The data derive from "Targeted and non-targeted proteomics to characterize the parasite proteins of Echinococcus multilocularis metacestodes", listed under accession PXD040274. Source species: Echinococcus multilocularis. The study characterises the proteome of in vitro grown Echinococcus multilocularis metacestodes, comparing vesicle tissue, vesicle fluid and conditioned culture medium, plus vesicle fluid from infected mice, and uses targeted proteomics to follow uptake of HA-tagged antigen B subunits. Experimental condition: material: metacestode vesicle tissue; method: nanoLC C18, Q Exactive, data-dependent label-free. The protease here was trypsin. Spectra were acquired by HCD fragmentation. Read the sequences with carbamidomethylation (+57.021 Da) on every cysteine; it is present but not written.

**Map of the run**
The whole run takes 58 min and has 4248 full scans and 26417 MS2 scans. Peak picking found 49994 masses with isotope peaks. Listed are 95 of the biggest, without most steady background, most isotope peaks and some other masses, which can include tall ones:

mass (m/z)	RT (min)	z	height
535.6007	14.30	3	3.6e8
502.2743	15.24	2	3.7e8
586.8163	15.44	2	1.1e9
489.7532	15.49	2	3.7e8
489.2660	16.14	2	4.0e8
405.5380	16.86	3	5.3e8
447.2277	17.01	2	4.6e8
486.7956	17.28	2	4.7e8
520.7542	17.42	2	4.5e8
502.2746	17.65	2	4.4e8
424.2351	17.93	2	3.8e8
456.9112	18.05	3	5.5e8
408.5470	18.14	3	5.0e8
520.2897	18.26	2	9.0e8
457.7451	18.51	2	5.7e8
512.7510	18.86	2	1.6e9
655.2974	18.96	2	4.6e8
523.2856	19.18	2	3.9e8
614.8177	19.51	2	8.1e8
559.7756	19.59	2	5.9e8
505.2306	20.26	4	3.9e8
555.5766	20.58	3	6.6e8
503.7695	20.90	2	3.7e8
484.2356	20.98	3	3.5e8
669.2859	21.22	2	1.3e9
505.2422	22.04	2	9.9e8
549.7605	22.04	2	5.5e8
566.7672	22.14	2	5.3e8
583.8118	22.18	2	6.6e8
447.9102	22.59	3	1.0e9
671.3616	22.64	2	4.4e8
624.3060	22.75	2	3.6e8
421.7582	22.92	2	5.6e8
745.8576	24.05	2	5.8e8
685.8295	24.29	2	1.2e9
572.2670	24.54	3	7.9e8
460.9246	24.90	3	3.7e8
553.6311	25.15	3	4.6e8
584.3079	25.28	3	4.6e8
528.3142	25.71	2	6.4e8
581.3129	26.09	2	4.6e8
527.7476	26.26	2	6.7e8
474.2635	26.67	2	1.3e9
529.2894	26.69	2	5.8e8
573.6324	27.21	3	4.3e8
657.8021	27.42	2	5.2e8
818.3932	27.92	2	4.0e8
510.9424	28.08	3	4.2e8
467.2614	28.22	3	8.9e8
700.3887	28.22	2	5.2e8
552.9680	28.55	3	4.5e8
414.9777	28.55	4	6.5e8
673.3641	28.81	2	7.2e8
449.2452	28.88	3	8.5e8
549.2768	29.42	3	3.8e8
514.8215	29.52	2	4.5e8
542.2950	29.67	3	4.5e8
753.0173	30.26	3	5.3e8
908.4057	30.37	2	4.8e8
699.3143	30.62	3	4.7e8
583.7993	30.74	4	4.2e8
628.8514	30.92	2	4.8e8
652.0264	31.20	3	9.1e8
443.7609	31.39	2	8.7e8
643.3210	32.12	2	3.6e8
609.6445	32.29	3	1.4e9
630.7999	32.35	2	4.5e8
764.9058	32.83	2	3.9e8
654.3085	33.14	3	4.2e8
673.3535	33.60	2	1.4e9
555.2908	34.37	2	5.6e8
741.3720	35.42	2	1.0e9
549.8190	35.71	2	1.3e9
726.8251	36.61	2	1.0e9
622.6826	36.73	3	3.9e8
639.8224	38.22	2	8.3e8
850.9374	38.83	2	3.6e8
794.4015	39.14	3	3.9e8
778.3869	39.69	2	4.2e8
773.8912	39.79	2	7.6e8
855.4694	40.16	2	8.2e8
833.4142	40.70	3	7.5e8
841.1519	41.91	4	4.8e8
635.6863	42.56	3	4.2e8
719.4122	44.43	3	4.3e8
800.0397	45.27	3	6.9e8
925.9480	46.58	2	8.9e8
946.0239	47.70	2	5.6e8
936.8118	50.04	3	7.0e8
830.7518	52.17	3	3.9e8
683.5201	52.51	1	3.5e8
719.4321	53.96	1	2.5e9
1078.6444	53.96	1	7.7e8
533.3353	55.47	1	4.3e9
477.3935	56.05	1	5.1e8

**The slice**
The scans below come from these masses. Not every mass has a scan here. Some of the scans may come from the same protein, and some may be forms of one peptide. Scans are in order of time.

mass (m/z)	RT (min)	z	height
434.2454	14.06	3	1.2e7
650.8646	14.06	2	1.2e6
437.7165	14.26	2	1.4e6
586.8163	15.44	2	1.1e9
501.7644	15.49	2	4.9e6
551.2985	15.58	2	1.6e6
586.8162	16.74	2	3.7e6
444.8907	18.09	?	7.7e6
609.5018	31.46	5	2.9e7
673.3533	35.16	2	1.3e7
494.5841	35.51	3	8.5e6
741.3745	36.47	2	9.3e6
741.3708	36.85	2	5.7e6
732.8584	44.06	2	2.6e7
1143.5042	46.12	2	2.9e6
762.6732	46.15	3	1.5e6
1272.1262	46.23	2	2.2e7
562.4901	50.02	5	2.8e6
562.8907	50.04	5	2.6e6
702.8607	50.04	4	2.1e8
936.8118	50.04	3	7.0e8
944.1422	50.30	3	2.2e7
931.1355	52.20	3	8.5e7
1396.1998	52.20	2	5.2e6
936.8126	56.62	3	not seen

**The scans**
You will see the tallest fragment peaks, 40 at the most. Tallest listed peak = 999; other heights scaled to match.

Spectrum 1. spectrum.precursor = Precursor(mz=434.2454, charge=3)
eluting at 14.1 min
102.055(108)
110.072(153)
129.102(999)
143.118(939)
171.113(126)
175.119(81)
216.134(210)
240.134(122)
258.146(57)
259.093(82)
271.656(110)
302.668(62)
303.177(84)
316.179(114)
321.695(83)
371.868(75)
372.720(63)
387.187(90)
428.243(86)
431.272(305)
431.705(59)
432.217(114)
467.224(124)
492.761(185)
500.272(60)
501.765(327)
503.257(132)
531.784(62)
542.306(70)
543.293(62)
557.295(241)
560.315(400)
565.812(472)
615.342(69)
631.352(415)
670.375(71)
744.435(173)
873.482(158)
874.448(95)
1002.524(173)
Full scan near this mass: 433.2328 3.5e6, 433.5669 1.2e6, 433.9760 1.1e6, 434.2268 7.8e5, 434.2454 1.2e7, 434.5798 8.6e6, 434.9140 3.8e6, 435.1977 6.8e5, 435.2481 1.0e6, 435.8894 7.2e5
Labelled peaks:
431.272,y3
560.315,y4
631.352,y5
316.179,y5++
744.435,y6
372.720,y6++
873.482,y7
1002.524,y8
501.765,y8++
565.812,y9++
615.342,y10++
171.113,b2
557.295,b5
670.375,b6
129.102,y1-H2O
542.306,y4-H2O
543.293,y4-NH3
271.656,y4-H2O++
492.761,y8-H2O++
143.118,a2
240.134,int. KE-H2O
258.146,int. KE
259.093,int. EE
387.187,int. KEE
500.272,int. KEEL
102.055,E immonium
Suggested sequence: AVKEELAEQRK (almost certain, 99%)
From: phosphoenolpyruvate carboxykinase (GTP) (I3NX80)

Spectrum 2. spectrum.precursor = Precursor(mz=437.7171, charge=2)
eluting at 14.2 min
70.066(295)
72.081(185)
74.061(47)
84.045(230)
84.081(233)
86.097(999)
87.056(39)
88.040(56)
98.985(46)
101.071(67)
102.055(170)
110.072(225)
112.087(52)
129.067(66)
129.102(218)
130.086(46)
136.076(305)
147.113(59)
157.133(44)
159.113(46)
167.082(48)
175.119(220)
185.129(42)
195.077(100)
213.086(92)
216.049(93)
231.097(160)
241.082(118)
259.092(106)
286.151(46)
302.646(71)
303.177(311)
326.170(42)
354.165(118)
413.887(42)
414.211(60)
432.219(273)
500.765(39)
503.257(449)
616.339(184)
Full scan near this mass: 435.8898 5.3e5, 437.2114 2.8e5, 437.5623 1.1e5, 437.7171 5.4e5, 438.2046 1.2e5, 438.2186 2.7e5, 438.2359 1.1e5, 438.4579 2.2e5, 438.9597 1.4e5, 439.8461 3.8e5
Labelled peaks:
175.119,y1
303.177,y2
432.219,y3
503.257,y4
616.339,y5
259.092,b2
286.151,y2-NH3
414.211,y3-H2O
241.082,b2-H2O
354.165,b3-H2O
102.055,a1
231.097,a2
157.133,int. LA-CO
185.129,int. LA
84.045,E-H2O immonium
86.097,L/I immonium
101.071,Q immonium
112.087,R-NH3 immonium
Suggested sequence: EELAEQR (almost certain, 99%)
From: phosphoenolpyruvate carboxykinase (GTP) (I3NX80)

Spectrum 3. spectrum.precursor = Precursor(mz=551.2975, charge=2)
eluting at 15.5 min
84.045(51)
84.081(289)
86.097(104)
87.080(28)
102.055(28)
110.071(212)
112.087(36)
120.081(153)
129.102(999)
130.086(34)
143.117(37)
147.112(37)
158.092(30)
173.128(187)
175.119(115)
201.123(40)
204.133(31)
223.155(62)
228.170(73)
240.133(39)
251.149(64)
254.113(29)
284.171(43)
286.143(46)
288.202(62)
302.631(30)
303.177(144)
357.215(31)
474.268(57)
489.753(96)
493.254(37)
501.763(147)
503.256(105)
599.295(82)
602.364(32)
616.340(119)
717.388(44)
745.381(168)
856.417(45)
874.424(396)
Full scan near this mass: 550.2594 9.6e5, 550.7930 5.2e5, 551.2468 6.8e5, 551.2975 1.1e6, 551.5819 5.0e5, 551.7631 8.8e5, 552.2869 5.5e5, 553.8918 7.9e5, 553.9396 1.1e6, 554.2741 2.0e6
Relative to scan 2, the neutral mass is about 227.16 Da heavier. Recurring here: that scan's y1, y2, y4 and y5.
Labelled peaks:
175.119,y1
303.177,y2
503.256,y4
616.340,y5
745.381,y6
874.424,y7
501.763,y8++
228.170,b2
357.215,b3
158.092,y1-NH3
856.417,y7-H2O
493.254,y8-NH3++
84.045,E-H2O immonium
84.081,K-NH3 immonium
86.097,L/I immonium
102.055,E immonium
112.087,R-NH3 immonium
Suggested sequence: VKEELAEQR (almost certain, 99%)
From: phosphoenolpyruvate carboxykinase (GTP) (I3NX80)

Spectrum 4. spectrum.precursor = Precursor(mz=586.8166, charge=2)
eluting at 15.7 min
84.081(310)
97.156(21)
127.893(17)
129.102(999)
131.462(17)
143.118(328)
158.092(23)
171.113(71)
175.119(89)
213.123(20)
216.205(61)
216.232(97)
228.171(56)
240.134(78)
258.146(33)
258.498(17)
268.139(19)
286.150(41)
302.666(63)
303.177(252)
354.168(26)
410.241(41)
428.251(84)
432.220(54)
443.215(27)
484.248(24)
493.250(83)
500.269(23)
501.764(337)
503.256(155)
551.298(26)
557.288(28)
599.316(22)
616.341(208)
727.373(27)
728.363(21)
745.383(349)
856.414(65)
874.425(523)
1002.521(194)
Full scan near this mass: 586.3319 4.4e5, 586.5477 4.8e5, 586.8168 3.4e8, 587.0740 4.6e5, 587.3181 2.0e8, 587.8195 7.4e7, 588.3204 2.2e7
Compared with scan 3, the neutral mass is about 71.04 Da heavier. Shared peaks include scan 3's y1, y2, y4, y5, y6, y7 and y8++. Moved by the same mass: scan 3's b3 to 428.251 (b4 here).
Labelled peaks:
175.119,y1
303.177,y2
432.220,y3
503.256,y4
616.341,y5
745.383,y6
874.425,y7
1002.521,y8
501.764,y8++
551.298,y9++
171.113,b2
428.251,b4
557.288,b5
158.092,y1-NH3
286.150,y2-NH3
599.316,y5-NH3
727.373,y6-H2O
728.363,y6-NH3
856.414,y7-H2O
493.250,y8-NH3++
410.241,b4-H2O
143.118,a2
228.171,int. VK
240.134,int. KE-H2O
258.146,int. KE
443.215,int. EELA
500.269,int. KEEL
84.081,K-NH3 immonium
Suggested sequence: AVKEELAEQR (almost certain, 99%)
From: phosphoenolpyruvate carboxykinase (GTP) (I3NX80)

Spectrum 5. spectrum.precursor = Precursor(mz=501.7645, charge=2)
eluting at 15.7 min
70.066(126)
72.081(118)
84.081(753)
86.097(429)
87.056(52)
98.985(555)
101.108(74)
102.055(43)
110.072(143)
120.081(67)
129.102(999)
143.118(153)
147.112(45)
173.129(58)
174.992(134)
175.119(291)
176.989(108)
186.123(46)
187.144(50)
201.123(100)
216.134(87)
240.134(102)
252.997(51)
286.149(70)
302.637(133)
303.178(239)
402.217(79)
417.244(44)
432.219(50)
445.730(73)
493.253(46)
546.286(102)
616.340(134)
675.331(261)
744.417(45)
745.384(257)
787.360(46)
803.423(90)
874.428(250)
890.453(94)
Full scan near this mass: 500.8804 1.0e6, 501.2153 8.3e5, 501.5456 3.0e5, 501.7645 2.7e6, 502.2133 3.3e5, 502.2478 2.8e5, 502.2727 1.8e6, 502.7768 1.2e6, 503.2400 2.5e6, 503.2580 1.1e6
Compared with scan 3, this peptide measures about 99.07 Da lighter. Recurring here: scan 3's y1, y2, y5, y6 and y7.
Labelled peaks:
175.119,y1
303.178,y2
432.219,y3
616.340,y5
745.384,y6
874.428,y7
286.149,y2-NH3
240.134,b2-H2O
101.108,a1
493.253,prec-NH3++
84.081,K-NH3 immonium
86.097,L/I immonium
102.055,E immonium
Suggested sequence: KEELAEQR (almost certain, 99%)
From: phosphoenolpyruvate carboxykinase (GTP) (I3NX80)

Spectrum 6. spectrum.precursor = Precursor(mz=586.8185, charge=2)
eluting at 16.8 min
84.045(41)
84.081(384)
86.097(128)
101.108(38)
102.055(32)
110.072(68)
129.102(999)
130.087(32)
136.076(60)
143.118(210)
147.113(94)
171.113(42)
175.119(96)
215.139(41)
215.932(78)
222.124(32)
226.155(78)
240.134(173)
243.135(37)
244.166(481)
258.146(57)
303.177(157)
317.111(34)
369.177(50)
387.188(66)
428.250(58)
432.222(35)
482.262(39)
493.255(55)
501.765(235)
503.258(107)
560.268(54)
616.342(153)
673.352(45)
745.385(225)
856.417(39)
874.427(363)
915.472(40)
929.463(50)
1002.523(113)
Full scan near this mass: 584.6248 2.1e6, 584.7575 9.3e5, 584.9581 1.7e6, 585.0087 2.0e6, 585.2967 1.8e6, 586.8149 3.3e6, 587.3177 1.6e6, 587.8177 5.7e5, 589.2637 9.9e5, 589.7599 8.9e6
Same precursor as scan 4. Shared peaks include scan 4's y2, y3, y4, y5, y6, y7, y8 and y8++.
Labelled peaks:
175.119,y1
303.177,y2
432.222,y3
503.258,y4
616.342,y5
745.385,y6
874.427,y7
1002.523,y8
501.765,y8++
171.113,b2
428.250,b4
856.417,y7-H2O
493.255,y8-NH3++
143.118,a2
369.177,int. KEE-H2O
387.188,int. KEE
84.045,E-H2O immonium
84.081,K-NH3 immonium
86.097,L/I immonium
101.108,K immonium
102.055,E immonium
Suggested sequence: AVKEELAEQR (almost certain, 99%)
From: phosphoenolpyruvate carboxykinase (GTP) (I3NX80)

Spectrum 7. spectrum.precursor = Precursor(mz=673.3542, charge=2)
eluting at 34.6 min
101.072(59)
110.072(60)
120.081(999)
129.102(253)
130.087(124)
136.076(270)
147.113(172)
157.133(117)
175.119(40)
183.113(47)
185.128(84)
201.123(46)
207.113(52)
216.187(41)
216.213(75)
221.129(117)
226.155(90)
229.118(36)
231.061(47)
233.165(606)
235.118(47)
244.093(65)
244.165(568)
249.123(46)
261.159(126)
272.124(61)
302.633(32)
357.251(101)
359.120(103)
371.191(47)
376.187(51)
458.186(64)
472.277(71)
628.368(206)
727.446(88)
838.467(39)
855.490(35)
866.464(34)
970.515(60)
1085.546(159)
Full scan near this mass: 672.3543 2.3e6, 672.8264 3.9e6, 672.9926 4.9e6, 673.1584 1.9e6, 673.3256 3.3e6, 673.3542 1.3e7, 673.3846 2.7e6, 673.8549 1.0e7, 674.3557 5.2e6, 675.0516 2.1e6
Labelled peaks:
147.113,y1
244.165,y2
357.251,y3
472.277,y4
628.368,y6
855.490,y8
970.515,y9
1085.546,y10
261.159,b2
376.187,b3
129.102,y1-H2O
130.087,y1-NH3
226.155,y2-H2O
838.467,y8-NH3
233.165,a2
201.123,int. LD-CO
229.118,int. LD
231.061,int. DD
244.093,int. DQ
272.124,int. GVD
359.120,int. DDQ
371.191,int. VGVD
458.186,int. DDQV
101.072,Q immonium
120.081,F immonium
Suggested sequence: FLDDQVGVDLPK (almost certain, 99%)
From: phosphoenolpyruvate carboxykinase (GTP) (I3NX80)

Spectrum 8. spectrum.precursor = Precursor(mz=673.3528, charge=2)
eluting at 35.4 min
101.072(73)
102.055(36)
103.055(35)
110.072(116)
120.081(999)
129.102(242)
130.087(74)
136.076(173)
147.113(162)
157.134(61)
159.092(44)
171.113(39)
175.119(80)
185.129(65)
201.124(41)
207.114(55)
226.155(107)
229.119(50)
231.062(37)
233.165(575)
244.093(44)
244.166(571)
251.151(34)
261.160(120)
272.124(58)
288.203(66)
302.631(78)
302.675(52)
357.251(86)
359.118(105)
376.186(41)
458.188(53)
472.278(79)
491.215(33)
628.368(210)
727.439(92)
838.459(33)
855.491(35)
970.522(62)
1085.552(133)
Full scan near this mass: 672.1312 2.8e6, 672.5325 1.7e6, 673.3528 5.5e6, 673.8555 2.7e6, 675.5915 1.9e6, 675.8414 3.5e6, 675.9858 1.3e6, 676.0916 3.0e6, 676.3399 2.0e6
Same precursor as scan 7. Recurring here: scan 7's y1, y2, y3, y4, y6, y8, y9 and y10.
Labelled peaks:
147.113,y1
244.166,y2
357.251,y3
472.278,y4
628.368,y6
727.439,y7
855.491,y8
970.522,y9
1085.552,y10
261.160,b2
376.186,b3
491.215,b4
129.102,y1-H2O
130.087,y1-NH3
226.155,y2-H2O
838.459,y8-NH3
233.165,a2
201.124,int. LD-CO
229.119,int. LD
231.062,int. DD
244.093,int. DQ
272.124,int. GVD
359.118,int. DDQ
458.188,int. DDQV
101.072,Q immonium
120.081,F immonium
Suggested sequence: FLDDQVGVDLPK (almost certain, 99%)
From: phosphoenolpyruvate carboxykinase (GTP) (I3NX80)

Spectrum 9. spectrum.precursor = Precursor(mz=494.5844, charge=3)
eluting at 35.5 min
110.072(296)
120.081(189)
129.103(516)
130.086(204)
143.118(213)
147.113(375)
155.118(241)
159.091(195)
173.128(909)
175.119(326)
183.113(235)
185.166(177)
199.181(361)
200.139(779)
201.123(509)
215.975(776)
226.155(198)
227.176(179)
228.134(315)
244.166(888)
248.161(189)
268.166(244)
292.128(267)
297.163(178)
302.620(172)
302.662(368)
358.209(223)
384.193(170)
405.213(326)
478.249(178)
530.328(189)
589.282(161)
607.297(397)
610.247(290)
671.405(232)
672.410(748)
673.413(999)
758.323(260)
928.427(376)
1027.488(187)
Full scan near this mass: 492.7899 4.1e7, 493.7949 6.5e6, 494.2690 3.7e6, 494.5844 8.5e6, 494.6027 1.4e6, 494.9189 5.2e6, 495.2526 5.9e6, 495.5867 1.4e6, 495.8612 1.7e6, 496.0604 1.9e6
Labelled peaks:
147.113,y1
248.161,y2
478.249,y4
607.297,y5
292.128,b2
405.213,b3
129.103,y1-H2O
130.086,y1-NH3
589.282,y5-H2O
Suggested sequence: QYLLEDIEETTK (highly likely, 90%)
From: phosphoenolpyruvate carboxykinase (GTP) (I3NX80)

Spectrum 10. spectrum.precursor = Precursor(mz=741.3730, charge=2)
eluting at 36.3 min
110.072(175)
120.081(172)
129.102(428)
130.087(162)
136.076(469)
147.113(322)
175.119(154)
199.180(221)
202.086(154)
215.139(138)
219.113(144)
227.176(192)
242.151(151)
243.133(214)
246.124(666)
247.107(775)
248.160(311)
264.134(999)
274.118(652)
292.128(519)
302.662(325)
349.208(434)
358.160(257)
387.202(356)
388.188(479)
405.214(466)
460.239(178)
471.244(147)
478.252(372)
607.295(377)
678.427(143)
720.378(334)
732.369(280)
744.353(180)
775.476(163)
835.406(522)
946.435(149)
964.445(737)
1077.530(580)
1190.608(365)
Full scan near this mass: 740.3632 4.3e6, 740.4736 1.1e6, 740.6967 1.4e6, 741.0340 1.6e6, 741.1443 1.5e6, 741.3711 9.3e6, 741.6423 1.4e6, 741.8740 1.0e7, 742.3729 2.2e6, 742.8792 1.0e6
Same neutral mass as scan 9, at another charge. Shared peaks include scan 9's b2, b3, y1, y2, y4 and y5.
Labelled peaks:
147.113,y1
248.160,y2
349.208,y3
478.252,y4
607.295,y5
720.378,y6
835.406,y7
964.445,y8
1077.530,y9
1190.608,y10
292.128,b2
405.214,b3
129.102,y1-H2O
130.087,y1-NH3
460.239,y4-H2O
946.435,y8-H2O
274.118,b2-H2O
387.202,b3-H2O
388.188,b3-NH3
744.353,b6-H2O
264.134,a2
732.369,prec-H2O++
199.180,int. LL-CO
215.139,int. LE-CO
227.176,int. LL
243.133,int. LE
358.160,int. LED
471.244,int. LLED
136.076,Y immonium
Suggested sequence: QYLLEDIEETTK (almost certain, 99%)
From: phosphoenolpyruvate carboxykinase (GTP) (I3NX80)

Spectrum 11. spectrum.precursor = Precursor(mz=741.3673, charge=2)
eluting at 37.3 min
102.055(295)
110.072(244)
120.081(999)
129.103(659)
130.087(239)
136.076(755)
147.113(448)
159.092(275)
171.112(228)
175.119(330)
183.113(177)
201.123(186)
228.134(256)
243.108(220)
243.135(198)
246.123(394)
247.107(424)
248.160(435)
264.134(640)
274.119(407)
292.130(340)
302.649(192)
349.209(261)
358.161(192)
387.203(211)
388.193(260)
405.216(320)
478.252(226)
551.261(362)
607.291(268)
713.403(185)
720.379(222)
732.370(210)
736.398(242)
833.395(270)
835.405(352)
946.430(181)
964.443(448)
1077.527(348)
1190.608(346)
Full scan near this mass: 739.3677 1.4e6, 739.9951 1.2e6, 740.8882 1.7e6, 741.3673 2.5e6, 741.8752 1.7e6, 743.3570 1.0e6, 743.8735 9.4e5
The same neutral mass as scan 9, at another charge, but 2 min later. Shared peaks include scan 9's b2, b3, y1, y2, y4 and y5.
Labelled peaks:
147.113,y1
248.160,y2
349.209,y3
478.252,y4
607.291,y5
720.379,y6
835.405,y7
964.443,y8
1077.527,y9
1190.608,y10
292.130,b2
405.216,b3
129.103,y1-H2O
130.087,y1-NH3
946.430,y8-H2O
274.119,b2-H2O
387.203,b3-H2O
264.134,a2
732.370,prec-H2O++
243.135,int. LE
358.161,int. LED
102.055,E immonium
136.076,Y immonium
Suggested sequence: QYLLEDIEETTK (highly likely, 90%)
From: phosphoenolpyruvate carboxykinase (GTP) (I3NX80)

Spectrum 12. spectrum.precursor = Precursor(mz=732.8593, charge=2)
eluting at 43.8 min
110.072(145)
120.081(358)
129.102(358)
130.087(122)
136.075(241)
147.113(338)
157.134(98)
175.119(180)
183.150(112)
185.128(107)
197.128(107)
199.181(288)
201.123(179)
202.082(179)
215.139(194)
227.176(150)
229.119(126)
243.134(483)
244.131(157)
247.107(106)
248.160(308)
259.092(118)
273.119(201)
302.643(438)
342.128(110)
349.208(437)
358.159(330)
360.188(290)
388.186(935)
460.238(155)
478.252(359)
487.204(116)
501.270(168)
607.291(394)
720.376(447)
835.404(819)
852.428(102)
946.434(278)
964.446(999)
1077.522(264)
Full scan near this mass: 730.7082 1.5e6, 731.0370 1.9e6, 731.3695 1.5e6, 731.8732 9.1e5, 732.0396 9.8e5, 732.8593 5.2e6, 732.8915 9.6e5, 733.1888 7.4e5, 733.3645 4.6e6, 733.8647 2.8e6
Compared with scan 11, the neutral mass is about 17.02 Da lighter. The peaks in common include that scan's y2, y3, y4, y5, y6, y7, y8 and y9.
Labelled peaks:
147.113,y1
248.160,y2
349.208,y3
478.252,y4
607.291,y5
720.376,y6
835.404,y7
964.446,y8
1077.522,y9
388.186,b3
501.270,b4
129.102,y1-H2O
130.087,y1-NH3
460.238,y4-H2O
946.434,y8-H2O
247.107,a2
360.188,a3
199.181,int. LL-CO
201.123,int. DI-CO
215.139,int. LE-CO
227.176,int. LL
229.119,int. DI
243.134,int. LE
259.092,int. EE
358.159,int. LED
487.204,int. EDIE
136.075,Y immonium
Suggested sequence: [-17.0265]-QYLLEDIEETTK (almost certain, 99%)
From: phosphoenolpyruvate carboxykinase (GTP) (I3NX80)

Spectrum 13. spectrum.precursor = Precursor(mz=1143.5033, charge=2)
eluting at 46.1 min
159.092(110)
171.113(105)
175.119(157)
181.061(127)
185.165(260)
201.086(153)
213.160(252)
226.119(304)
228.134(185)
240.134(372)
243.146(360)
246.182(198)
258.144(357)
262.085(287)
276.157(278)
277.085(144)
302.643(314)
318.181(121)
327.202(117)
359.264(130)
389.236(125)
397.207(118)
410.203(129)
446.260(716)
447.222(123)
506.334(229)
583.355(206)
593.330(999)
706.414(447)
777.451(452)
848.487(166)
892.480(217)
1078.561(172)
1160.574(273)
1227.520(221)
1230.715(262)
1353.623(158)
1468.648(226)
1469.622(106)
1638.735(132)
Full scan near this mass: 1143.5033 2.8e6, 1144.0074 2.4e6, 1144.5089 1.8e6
Labelled peaks:
276.157,y2
389.236,y3
446.260,y4
593.330,y5
706.414,y6
777.451,y7
892.480,y8
1078.561,y9
1353.623,y11
1468.648,y12
1638.735,y14
258.144,b3
240.134,b3-H2O
171.113,int. GL
228.134,int. IN
262.085,int. NM[+15.9949]
277.085,int. M[+15.9949]E
318.181,int. IFG
447.222,int. DAIF
159.092,W immonium
Suggested sequence: GSINM[+15.9949]EGLDCDWDAIFGLEK (almost certain, 99%)
From: phosphoenolpyruvate carboxykinase (GTP) (I3NX80)

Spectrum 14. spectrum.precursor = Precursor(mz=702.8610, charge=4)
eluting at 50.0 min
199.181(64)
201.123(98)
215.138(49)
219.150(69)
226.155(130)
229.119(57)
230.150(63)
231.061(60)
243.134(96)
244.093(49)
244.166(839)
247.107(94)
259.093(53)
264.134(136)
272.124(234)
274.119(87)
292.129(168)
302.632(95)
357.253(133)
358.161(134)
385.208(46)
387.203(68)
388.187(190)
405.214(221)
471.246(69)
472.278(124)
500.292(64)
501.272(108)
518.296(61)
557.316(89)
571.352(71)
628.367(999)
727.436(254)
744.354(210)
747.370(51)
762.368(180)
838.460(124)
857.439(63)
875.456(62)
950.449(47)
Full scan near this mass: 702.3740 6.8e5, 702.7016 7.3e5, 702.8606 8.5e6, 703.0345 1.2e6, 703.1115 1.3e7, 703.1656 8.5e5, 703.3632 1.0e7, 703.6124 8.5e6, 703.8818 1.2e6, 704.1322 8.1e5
Relative to scan 7, this peptide measures about 1462.72 Da heavier. Recurring here: that scan's y2, y3, y4 and y6.
Labelled peaks:
244.166,y2
357.253,y3
472.278,y4
571.352,y5
628.367,y6
727.436,y7
838.460,y15++
292.129,b2
405.214,b3
518.296,b4
762.368,b6
875.456,b7
226.155,y2-H2O
274.119,b2-H2O
387.203,b3-H2O
388.187,b3-NH3
500.292,b4-H2O
501.272,b4-NH3
744.354,b6-H2O
857.439,b7-H2O
264.134,a2
201.123,int. DI-CO
215.138,int. LE-CO
229.119,int. DI
230.150,int. TK
231.061,int. DD
243.134,int. LE
244.093,int. DQ
259.093,int. EE
272.124,int. GVD
358.161,int. LED
385.208,int. GVDL
471.246,int. LLED
Suggested sequence: QYLLEDIEETTKFLDDQVGVDLPK (almost certain, 99%)
From: phosphoenolpyruvate carboxykinase (GTP) (I3NX80)

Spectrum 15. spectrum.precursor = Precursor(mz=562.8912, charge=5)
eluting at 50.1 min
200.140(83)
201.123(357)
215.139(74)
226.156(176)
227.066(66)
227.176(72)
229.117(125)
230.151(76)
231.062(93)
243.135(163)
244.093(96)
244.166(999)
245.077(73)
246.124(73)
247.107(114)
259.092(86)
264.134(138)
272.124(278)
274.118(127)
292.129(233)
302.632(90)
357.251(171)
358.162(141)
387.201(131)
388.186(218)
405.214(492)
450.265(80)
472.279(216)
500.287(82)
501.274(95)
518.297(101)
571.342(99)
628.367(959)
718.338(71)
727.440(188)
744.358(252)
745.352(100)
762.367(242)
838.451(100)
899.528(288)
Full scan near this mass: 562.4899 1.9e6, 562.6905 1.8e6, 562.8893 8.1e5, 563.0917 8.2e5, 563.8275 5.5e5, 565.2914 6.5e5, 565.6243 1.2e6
Labelled peaks:
244.166,y2
357.251,y3
472.279,y4
571.342,y5
628.367,y6
727.440,y7
838.451,y15++
292.129,b2
405.214,b3
518.297,b4
762.367,b6
226.156,y2-H2O
274.118,b2-H2O
387.201,b3-H2O
388.186,b3-NH3
500.287,b4-H2O
501.274,b4-NH3
744.358,b6-H2O
264.134,a2
201.123,int. DI-CO
215.139,int. LE-CO
227.066,int. ED-H2O
227.176,int. LL
229.117,int. DI
230.151,int. TK
231.062,int. DD
243.135,int. LE
244.093,int. DQ
245.077,int. ED
259.092,int. EE
272.124,int. GVD
358.162,int. LED
Suggested sequence: QYLLEDIEETTKFLDDQVGVDLPK selected as M+2 (highly likely, 90%)
From: phosphoenolpyruvate carboxykinase (GTP) (I3NX80)

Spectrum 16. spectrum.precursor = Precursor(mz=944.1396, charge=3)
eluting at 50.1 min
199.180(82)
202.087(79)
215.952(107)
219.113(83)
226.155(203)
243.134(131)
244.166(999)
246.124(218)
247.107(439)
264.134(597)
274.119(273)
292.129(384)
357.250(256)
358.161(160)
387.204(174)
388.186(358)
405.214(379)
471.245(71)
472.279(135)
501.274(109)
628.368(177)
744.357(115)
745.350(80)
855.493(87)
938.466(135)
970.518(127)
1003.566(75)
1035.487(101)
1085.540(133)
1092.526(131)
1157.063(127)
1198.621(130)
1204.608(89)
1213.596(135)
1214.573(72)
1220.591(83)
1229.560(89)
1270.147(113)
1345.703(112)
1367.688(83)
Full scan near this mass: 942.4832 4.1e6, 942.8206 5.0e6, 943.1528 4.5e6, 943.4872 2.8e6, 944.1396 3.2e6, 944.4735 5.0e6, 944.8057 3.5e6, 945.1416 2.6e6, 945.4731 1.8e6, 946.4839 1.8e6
Labelled peaks: no ion series assigned
Suggested sequence: not identified

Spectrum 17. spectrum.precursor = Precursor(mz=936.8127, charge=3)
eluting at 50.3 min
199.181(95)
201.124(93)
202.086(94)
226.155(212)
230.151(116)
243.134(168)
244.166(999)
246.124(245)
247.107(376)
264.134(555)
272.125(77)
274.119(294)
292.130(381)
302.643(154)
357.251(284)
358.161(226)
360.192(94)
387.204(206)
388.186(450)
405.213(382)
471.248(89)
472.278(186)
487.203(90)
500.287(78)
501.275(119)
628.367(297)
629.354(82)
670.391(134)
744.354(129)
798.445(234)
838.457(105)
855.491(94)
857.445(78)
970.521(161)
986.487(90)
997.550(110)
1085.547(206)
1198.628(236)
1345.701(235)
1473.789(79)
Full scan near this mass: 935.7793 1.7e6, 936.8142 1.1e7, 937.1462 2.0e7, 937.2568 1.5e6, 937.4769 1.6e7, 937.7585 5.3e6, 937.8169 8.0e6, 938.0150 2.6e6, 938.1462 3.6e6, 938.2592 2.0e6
Same neutral mass as scan 14, at another charge and at about the same time. Shared peaks include scan 14's b2, b3, y2, y3, y4, y6 and y15++.
Labelled peaks:
244.166,y2
357.251,y3
472.278,y4
628.367,y6
855.491,y8
970.521,y9
1085.547,y10
1198.628,y11
1345.701,y12
1473.789,y13
838.457,y15++
292.130,b2
405.213,b3
226.155,y2-H2O
274.119,b2-H2O
387.204,b3-H2O
388.186,b3-NH3
500.287,b4-H2O
501.275,b4-NH3
744.354,b6-H2O
857.445,b7-H2O
986.487,b8-H2O
264.134,a2
230.151,int. TK
243.134,int. LE
272.125,int. GVD
358.161,int. LED
471.248,int. LLED
487.203,int. EDIE
Suggested sequence: QYLLEDIEETTKFLDDQVGVDLPK (almost certain, 99%)
From: phosphoenolpyruvate carboxykinase (GTP) (I3NX80)

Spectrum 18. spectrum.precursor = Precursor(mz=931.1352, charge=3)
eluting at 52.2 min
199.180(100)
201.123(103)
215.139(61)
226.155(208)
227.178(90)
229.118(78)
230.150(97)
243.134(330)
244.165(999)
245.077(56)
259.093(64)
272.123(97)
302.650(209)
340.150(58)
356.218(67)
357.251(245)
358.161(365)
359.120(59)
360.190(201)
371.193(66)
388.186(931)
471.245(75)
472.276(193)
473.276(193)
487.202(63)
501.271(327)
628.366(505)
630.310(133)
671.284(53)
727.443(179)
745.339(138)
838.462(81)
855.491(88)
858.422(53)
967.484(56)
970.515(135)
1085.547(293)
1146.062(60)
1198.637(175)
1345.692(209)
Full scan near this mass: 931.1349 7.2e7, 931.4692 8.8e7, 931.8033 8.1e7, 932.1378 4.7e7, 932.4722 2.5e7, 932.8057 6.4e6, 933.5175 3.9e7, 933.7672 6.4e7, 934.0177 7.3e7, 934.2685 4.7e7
Compared with scan 14, the neutral mass is about 17.03 Da lighter. Shared peaks include scan 14's y2, y3, y4, y6, y7 and y15++. Shifted by that mass: that scan's b3 to 388.186, b4 to 501.271, b6 to 745.339, b7 to 858.422.
Labelled peaks:
244.165,y2
357.251,y3
472.276,y4
628.366,y6
727.443,y7
855.491,y8
970.515,y9
1085.547,y10
1198.637,y11
1345.692,y12
838.462,y15++
967.484,y17++
1146.062,y20++
388.186,b3
501.271,b4
630.310,b5
745.339,b6
858.422,b7
226.155,y2-H2O
360.190,a3
473.276,a4
201.123,int. DI-CO
215.139,int. LE-CO
229.118,int. DI
230.150,int. TK
243.134,int. LE
245.077,int. ED
259.093,int. EE
272.123,int. GVD
340.150,int. LED-H2O
356.218,int. LLE
358.161,int. LED
359.120,int. DDQ
371.193,int. VGVD
471.245,int. LLED
487.202,int. EDIE
Suggested sequence: [-17.0265]-QYLLEDIEETTKFLDDQVGVDLPK (almost certain, 99%)
From: phosphoenolpyruvate carboxykinase (GTP) (I3NX80)

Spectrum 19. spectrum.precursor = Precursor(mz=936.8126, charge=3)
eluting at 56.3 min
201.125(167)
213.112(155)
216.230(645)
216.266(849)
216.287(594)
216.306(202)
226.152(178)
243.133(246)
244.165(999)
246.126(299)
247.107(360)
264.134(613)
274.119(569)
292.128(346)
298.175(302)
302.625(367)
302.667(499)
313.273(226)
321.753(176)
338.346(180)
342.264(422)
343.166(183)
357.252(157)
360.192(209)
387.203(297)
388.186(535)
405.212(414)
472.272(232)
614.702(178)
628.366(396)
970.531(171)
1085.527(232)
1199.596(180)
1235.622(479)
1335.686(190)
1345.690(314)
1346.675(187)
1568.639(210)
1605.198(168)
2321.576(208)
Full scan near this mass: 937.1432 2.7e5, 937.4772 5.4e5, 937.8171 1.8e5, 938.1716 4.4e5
The same precursor as scan 17, but 6 min later. Shared peaks include that scan's b3, y2, y3, y4, y6, y9, y10 and y12.
Labelled peaks:
244.165,y2
357.252,y3
472.272,y4
628.366,y6
970.531,y9
1085.527,y10
1345.690,y12
292.128,b2
405.212,b3
226.152,y2-H2O
274.119,b2-H2O
387.203,b3-H2O
388.186,b3-NH3
264.134,a2
Suggested sequence: QYLLEDIEETTKFLDDQVGVDLPK (highly likely, 90%)
From: phosphoenolpyruvate carboxykinase (GTP) (I3NX80)

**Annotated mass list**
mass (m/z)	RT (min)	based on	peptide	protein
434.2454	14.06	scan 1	AVKEELAEQRK	phosphoenolpyruvate carboxykinase (GTP) (I3NX80)
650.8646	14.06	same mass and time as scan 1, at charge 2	AVKEELAEQRK	phosphoenolpyruvate carboxykinase (GTP) (I3NX80)
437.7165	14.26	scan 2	EELAEQR	phosphoenolpyruvate carboxykinase (GTP) (I3NX80)
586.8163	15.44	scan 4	AVKEELAEQR	phosphoenolpyruvate carboxykinase (GTP) (I3NX80)
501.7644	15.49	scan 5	KEELAEQR	phosphoenolpyruvate carboxykinase (GTP) (I3NX80)
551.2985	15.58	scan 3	VKEELAEQR	phosphoenolpyruvate carboxykinase (GTP) (I3NX80)
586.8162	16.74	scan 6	AVKEELAEQR	phosphoenolpyruvate carboxykinase (GTP) (I3NX80)
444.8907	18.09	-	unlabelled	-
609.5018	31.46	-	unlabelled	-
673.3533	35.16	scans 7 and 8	FLDDQVGVDLPK	phosphoenolpyruvate carboxykinase (GTP) (I3NX80)
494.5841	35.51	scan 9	QYLLEDIEETTK	phosphoenolpyruvate carboxykinase (GTP) (I3NX80)
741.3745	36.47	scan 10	QYLLEDIEETTK	phosphoenolpyruvate carboxykinase (GTP) (I3NX80)
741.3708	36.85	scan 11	QYLLEDIEETTK	phosphoenolpyruvate carboxykinase (GTP) (I3NX80)
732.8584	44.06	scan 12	[-17.0265]-QYLLEDIEETTK	phosphoenolpyruvate carboxykinase (GTP) (I3NX80)
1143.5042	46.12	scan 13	GSINM[+15.9949]EGLDCDWDAIFGLEK	phosphoenolpyruvate carboxykinase (GTP) (I3NX80)
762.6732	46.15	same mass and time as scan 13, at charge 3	GSINM[+15.9949]EGLDCDWDAIFGLEK	phosphoenolpyruvate carboxykinase (GTP) (I3NX80)
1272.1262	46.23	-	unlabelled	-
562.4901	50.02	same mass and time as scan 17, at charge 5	QYLLEDIEETTKFLDDQVGVDLPK	phosphoenolpyruvate carboxykinase (GTP) (I3NX80)
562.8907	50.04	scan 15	QYLLEDIEETTKFLDDQVGVDLPK selected as M+2	phosphoenolpyruvate carboxykinase (GTP) (I3NX80)
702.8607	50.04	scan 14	QYLLEDIEETTKFLDDQVGVDLPK	phosphoenolpyruvate carboxykinase (GTP) (I3NX80)
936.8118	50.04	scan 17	QYLLEDIEETTKFLDDQVGVDLPK	phosphoenolpyruvate carboxykinase (GTP) (I3NX80)
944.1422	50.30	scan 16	unlabelled	-
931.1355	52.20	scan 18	[-17.0265]-QYLLEDIEETTKFLDDQVGVDLPK	phosphoenolpyruvate carboxykinase (GTP) (I3NX80)
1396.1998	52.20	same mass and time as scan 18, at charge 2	[-17.0265]-QYLLEDIEETTKFLDDQVGVDLPK	phosphoenolpyruvate carboxykinase (GTP) (I3NX80)
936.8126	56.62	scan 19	QYLLEDIEETTKFLDDQVGVDLPK	phosphoenolpyruvate carboxykinase (GTP) (I3NX80)

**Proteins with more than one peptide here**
- Scans 1, 2, 3, 4, 5, 6, 7, 8, 9, 10, 11, 12, 13, 14, 15, 17, 18 and 19: 9 peptides of phosphoenolpyruvate carboxykinase (GTP) (I3NX80). These scans cover residues 585-639 of its 644 residues.